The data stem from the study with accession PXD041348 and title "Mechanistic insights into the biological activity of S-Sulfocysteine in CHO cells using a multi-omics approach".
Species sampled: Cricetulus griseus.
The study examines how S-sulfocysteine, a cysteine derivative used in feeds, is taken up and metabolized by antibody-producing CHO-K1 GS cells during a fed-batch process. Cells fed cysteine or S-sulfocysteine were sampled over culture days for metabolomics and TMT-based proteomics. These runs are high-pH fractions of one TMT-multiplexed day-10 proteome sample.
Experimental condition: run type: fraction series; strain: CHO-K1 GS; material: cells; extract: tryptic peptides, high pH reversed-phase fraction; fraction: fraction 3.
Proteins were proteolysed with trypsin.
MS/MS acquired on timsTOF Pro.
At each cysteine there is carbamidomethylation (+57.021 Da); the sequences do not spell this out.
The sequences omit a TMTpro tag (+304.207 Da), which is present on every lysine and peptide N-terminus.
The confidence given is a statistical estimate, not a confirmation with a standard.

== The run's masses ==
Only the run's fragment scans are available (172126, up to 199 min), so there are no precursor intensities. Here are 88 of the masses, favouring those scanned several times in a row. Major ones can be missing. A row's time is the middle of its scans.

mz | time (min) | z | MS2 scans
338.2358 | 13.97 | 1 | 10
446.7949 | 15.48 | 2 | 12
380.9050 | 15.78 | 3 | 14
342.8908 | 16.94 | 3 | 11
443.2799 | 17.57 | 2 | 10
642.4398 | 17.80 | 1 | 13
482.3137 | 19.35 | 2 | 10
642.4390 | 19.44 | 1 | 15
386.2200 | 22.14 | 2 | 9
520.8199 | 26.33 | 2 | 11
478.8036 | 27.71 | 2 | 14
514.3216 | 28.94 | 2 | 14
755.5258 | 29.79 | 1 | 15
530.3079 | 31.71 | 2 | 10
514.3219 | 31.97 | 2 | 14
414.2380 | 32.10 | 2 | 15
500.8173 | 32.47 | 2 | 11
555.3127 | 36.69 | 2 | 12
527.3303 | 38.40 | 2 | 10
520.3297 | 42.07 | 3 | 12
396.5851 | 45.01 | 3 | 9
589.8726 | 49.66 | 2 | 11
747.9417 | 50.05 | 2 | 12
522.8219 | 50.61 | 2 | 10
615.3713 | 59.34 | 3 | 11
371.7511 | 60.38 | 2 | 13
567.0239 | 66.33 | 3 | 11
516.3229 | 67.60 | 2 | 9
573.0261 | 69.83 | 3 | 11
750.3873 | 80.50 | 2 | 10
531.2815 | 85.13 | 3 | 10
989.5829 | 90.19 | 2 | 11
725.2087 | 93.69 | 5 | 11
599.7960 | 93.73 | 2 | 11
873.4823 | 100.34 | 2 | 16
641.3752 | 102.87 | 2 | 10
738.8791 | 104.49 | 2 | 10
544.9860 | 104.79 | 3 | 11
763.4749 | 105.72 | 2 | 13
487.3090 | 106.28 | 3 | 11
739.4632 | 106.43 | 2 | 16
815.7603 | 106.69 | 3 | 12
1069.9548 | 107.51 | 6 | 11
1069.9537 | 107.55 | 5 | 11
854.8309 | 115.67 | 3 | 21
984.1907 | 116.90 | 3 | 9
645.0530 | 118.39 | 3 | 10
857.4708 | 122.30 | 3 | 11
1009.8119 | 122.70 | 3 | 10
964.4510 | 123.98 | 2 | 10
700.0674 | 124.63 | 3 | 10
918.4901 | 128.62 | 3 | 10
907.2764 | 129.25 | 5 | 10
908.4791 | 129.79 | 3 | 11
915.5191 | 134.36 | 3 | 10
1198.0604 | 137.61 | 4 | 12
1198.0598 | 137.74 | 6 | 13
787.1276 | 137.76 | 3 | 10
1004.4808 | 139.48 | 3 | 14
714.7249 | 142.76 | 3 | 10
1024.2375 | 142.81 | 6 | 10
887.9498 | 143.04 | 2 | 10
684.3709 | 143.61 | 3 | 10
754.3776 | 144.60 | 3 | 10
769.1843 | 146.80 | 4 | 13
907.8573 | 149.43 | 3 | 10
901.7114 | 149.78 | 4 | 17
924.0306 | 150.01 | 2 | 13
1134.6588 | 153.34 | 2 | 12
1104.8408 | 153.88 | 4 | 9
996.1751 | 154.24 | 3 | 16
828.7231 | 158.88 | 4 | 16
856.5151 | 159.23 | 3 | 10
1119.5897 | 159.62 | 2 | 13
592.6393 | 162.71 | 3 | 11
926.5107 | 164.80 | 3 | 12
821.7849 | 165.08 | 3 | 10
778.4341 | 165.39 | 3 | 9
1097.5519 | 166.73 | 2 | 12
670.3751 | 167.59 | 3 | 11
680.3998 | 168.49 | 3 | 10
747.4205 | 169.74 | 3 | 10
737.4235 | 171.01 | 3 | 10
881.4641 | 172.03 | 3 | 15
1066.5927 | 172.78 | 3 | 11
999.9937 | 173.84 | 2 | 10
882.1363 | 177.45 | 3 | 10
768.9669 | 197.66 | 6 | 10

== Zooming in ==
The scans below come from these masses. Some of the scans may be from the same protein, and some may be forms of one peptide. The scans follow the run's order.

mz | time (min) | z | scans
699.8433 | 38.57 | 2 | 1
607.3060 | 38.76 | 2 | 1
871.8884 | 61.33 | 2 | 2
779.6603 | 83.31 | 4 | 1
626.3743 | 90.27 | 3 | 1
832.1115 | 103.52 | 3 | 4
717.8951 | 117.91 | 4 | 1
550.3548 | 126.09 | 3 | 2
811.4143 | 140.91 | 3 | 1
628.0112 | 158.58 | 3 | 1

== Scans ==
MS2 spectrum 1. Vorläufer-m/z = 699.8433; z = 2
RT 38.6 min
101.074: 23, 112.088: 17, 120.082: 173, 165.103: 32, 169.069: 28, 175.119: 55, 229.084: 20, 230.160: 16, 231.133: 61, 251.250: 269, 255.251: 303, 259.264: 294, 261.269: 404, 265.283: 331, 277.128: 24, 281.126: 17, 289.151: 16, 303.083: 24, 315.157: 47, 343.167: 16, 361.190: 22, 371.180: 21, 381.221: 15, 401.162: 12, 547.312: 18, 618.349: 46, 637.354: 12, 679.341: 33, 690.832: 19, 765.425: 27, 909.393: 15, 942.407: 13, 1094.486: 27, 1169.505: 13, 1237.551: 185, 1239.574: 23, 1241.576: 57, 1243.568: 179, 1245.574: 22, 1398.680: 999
Interpretation: GQGAFCNGQR
Confidence in the match: 0.90
Marked peaks: 175.12 is y_1 | 909.39 is y_8 | 547.31 is b_3 | 618.35 is b_4 | 343.17 is y_3-17 | 690.83 is prec-18(2+) | 1398.68 is prec | 120.08 is imm F

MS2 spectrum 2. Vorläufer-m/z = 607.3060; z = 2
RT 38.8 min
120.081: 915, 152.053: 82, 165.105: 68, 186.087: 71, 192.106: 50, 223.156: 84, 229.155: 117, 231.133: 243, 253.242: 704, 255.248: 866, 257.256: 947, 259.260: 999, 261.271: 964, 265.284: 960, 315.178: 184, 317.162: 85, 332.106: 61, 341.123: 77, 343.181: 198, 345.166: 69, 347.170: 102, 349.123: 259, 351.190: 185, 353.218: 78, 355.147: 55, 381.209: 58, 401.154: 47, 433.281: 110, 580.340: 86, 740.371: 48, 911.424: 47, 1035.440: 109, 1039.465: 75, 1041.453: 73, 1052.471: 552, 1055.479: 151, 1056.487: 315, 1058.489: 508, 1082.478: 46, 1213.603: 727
Interpretation: GAFCNGQR
Confidence in the match: 0.90
Marked peaks: 433.28 is b_2 | 580.34 is b_3 | 740.37 is b_4 | 911.42 is b_6 | 1213.60 is prec | 120.08 is imm F

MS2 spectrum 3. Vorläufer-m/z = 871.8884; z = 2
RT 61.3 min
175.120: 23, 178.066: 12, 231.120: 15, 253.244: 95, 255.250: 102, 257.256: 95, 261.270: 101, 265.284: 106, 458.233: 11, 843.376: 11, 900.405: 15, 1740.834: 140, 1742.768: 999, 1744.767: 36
Interpretation: FCCQPCQPGER
Confidence in the match: 0.90
Marked peaks: 175.12 is y_1 | 458.23 is y_4 | 843.38 is y_7 | 900.41 is b_4 | 1742.77 is prec

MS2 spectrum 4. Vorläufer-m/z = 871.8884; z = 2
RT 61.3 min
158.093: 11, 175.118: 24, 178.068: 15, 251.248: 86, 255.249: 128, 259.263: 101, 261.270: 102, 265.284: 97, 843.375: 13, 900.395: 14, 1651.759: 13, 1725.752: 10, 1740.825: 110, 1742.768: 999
Same precursor as scan 3 and at about the same time. The peaks in common include scan 3's b_4, y_1 and y_7.
Interpretation: FCCQPCQPGER
Confidence in the match: 0.60
Marked peaks: 175.12 is y_1 | 843.38 is y_7 | 900.40 is b_4 | 158.09 is y_1-17 | 1742.77 is prec

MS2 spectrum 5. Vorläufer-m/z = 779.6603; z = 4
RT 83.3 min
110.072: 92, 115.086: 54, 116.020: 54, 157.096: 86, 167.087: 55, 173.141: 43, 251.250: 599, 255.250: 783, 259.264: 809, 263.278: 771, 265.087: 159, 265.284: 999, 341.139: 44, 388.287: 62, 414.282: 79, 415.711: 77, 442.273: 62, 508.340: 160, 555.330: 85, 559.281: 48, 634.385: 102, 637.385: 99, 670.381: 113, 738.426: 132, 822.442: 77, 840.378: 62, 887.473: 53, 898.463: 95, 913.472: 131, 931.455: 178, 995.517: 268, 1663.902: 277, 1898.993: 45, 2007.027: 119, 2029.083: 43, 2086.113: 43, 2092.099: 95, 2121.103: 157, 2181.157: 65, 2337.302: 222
Interpretation: HLDCTVSGGKPSCLPCTEGK
Confidence in the match: 0.99
Marked peaks: 508.34 is y_2 | 637.39 is y_3 | 738.43 is y_4 | 898.46 is y_5 | 995.52 is y_6 | 2086.11 is y_14 | 442.27 is b_1 | 670.38 is b_3 | 415.71 is b_4(2+) | 931.46 is b_5 | 559.28 is b_7(2+) | 1663.90 is b_10 | 2121.10 is b_14 | 414.28 is a_1 | 634.39 is internal SGGK | 110.07 is imm H

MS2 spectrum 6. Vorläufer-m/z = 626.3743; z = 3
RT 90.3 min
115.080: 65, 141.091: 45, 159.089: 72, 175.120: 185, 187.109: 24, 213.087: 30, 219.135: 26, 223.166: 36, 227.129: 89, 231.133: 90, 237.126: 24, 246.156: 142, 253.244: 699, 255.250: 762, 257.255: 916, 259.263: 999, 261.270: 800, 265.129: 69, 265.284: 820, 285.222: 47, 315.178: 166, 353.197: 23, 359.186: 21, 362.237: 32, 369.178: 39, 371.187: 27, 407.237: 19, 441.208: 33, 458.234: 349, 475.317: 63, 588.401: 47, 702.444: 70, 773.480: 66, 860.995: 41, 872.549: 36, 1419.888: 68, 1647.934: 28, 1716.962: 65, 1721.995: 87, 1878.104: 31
Interpretation: GIINAVKDPDAR
Confidence in the match: 0.99
Marked peaks: 175.12 is y_1 | 246.16 is y_2 | 458.23 is y_4 | 362.24 is b_1 | 475.32 is b_2 | 588.40 is b_3 | 702.44 is b_4 | 773.48 is b_5 | 872.55 is b_6 | 1419.89 is b_8 | 441.21 is y_4-17

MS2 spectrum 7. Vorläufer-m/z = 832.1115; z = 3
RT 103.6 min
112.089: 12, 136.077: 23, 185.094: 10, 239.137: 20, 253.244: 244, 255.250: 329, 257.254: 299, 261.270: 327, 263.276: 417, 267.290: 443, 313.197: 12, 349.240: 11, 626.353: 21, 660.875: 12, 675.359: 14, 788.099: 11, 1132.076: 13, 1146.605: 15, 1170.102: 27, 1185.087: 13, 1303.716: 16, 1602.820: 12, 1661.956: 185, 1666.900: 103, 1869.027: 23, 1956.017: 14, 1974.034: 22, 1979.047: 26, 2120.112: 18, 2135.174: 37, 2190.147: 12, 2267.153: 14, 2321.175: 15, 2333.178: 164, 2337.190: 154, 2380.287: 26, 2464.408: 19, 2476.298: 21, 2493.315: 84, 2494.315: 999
Interpretation: AYALLQEQVGGTLDAEREAR
Confidence in the match: 0.60
Marked peaks: 1956.02 is y_18 | 2120.11 is b_17 | 1303.72 is b_9-17 | 2494.32 is prec | 136.08 is imm Y

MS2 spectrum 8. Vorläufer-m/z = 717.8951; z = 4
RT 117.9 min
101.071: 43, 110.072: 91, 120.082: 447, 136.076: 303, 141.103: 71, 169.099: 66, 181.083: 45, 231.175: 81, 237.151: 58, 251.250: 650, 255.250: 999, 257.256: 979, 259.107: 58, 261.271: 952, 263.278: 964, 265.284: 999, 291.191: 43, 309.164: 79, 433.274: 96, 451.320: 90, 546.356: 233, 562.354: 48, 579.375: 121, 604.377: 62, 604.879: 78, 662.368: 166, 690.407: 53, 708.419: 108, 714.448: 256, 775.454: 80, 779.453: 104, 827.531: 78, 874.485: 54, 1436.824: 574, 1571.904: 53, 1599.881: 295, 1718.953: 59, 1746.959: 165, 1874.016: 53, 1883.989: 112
Interpretation: IDEIKNDYFQNTAEQK
Confidence in the match: 0.99
Marked peaks: 451.32 is y_1 | 579.38 is y_2 | 708.42 is y_3 | 779.45 is y_4 | 662.37 is b_3 | 775.45 is b_4 | 604.38 is b_5(2+) | 1436.82 is b_7 | 1599.88 is b_8 | 1746.96 is b_9 | 562.35 is y_2-17 | 690.41 is y_3-18 | 1718.95 is a_9 | 101.07 is imm Q | 120.08 is imm F | 136.08 is imm Y | 604.88 is b_5(2+)+i

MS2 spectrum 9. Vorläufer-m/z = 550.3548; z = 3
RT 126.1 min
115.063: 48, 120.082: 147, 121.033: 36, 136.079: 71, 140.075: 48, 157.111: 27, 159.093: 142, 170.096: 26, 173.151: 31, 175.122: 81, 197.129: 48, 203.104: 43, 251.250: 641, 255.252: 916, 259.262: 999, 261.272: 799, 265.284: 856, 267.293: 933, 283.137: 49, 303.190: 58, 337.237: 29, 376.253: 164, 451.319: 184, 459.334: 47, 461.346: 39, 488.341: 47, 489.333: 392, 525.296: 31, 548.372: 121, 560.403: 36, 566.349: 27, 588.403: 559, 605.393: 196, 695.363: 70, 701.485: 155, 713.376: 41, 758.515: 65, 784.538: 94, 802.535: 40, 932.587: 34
Interpretation: ALVLTEIGPK
Confidence in the match: 0.99
Marked peaks: 451.32 is y_1 | 548.37 is y_2 | 605.39 is y_3 | 376.25 is b_1 | 489.33 is b_2 | 588.40 is b_3 | 701.49 is b_4 | 802.54 is b_5 | 560.40 is a_3

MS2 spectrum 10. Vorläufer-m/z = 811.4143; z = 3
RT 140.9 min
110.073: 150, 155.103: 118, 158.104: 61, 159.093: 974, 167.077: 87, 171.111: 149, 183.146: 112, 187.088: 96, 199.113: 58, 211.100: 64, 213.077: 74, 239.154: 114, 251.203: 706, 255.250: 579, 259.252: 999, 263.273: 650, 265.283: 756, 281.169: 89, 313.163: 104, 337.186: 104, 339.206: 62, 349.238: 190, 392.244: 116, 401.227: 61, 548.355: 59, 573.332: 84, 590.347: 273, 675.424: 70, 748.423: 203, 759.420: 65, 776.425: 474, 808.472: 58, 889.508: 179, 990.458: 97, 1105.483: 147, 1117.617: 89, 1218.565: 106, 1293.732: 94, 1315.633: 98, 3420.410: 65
Interpretation: SPTWIIDPIDGTCNFVHR
Confidence in the match: 0.90
Marked peaks: 990.46 is y_8 | 1105.48 is y_9 | 1218.57 is y_10 | 1315.63 is y_11 | 392.24 is b_1 | 590.35 is b_3 | 776.43 is b_4 | 889.51 is b_5 | 1117.62 is b_7 | 110.07 is imm H | 159.09 is imm W

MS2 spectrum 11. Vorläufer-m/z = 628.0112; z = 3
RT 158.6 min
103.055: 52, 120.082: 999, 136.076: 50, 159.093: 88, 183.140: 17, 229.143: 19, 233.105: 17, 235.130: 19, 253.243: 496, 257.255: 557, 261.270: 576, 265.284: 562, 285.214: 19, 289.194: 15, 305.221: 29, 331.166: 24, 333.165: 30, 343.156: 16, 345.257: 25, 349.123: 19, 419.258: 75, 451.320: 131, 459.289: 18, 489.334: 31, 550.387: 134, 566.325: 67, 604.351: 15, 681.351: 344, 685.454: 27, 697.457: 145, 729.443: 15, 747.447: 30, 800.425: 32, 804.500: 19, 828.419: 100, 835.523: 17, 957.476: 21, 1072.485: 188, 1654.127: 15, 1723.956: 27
Interpretation: NFDFEDIFVK
Confidence in the match: 0.99
Marked peaks: 451.32 is y_1 | 550.39 is y_2 | 697.46 is y_3 | 419.26 is b_1 | 566.33 is b_2 | 681.35 is b_3 | 828.42 is b_4 | 1072.49 is b_6 | 800.43 is a_4 | 120.08 is imm F

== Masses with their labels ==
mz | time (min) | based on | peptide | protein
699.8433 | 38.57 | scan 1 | GQGAFCNGQR | Impa2
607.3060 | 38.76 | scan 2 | GAFCNGQR | Impa2
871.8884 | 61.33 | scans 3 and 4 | FCCQPCQPGER | Fas
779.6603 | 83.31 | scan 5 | HLDCTVSGGKPSCLPCTEGK | Fas
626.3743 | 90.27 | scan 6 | GIINAVKDPDAR | Ndufa9
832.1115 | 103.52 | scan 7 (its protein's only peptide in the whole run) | AYALLQEQVGGTLDAEREAR (uncertain) | Jakmip1, if the peptide is right (rests on one peptide)
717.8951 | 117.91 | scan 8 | IDEIKNDYFQNTAEQK | Fas
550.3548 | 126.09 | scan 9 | ALVLTEIGPK | Impa2
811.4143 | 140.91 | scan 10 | SPTWIIDPIDGTCNFVHR | Impa2
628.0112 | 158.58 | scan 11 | NFDFEDIFVK | Ndufa9

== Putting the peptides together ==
- Scans 1, 2, 9 and 10: 4 peptides of Inositol-1-monophosphatase (Impa2, A0A8C2MIN8). These scans cover residues 96-113, 148-157 and 169-178 of its 289 residues.
- Scans 3, 5 and 8: 3 peptides of Tumor necrosis factor receptor superfamily member 6 (Fas, A0A9J7FPF7). These scans cover residues 78-88, 90-109 and 278-293 of its 357 residues. Scan 4 may belong here too.
- Scans 6 and 11: 2 peptides of NADH dehydrogenase [ubiquinone] 1 alpha subcomplex subunit 9, mitochondrial (Ndufa9, G3GUK6). These scans cover residues 138-147 and 248-259 of its 377 residues.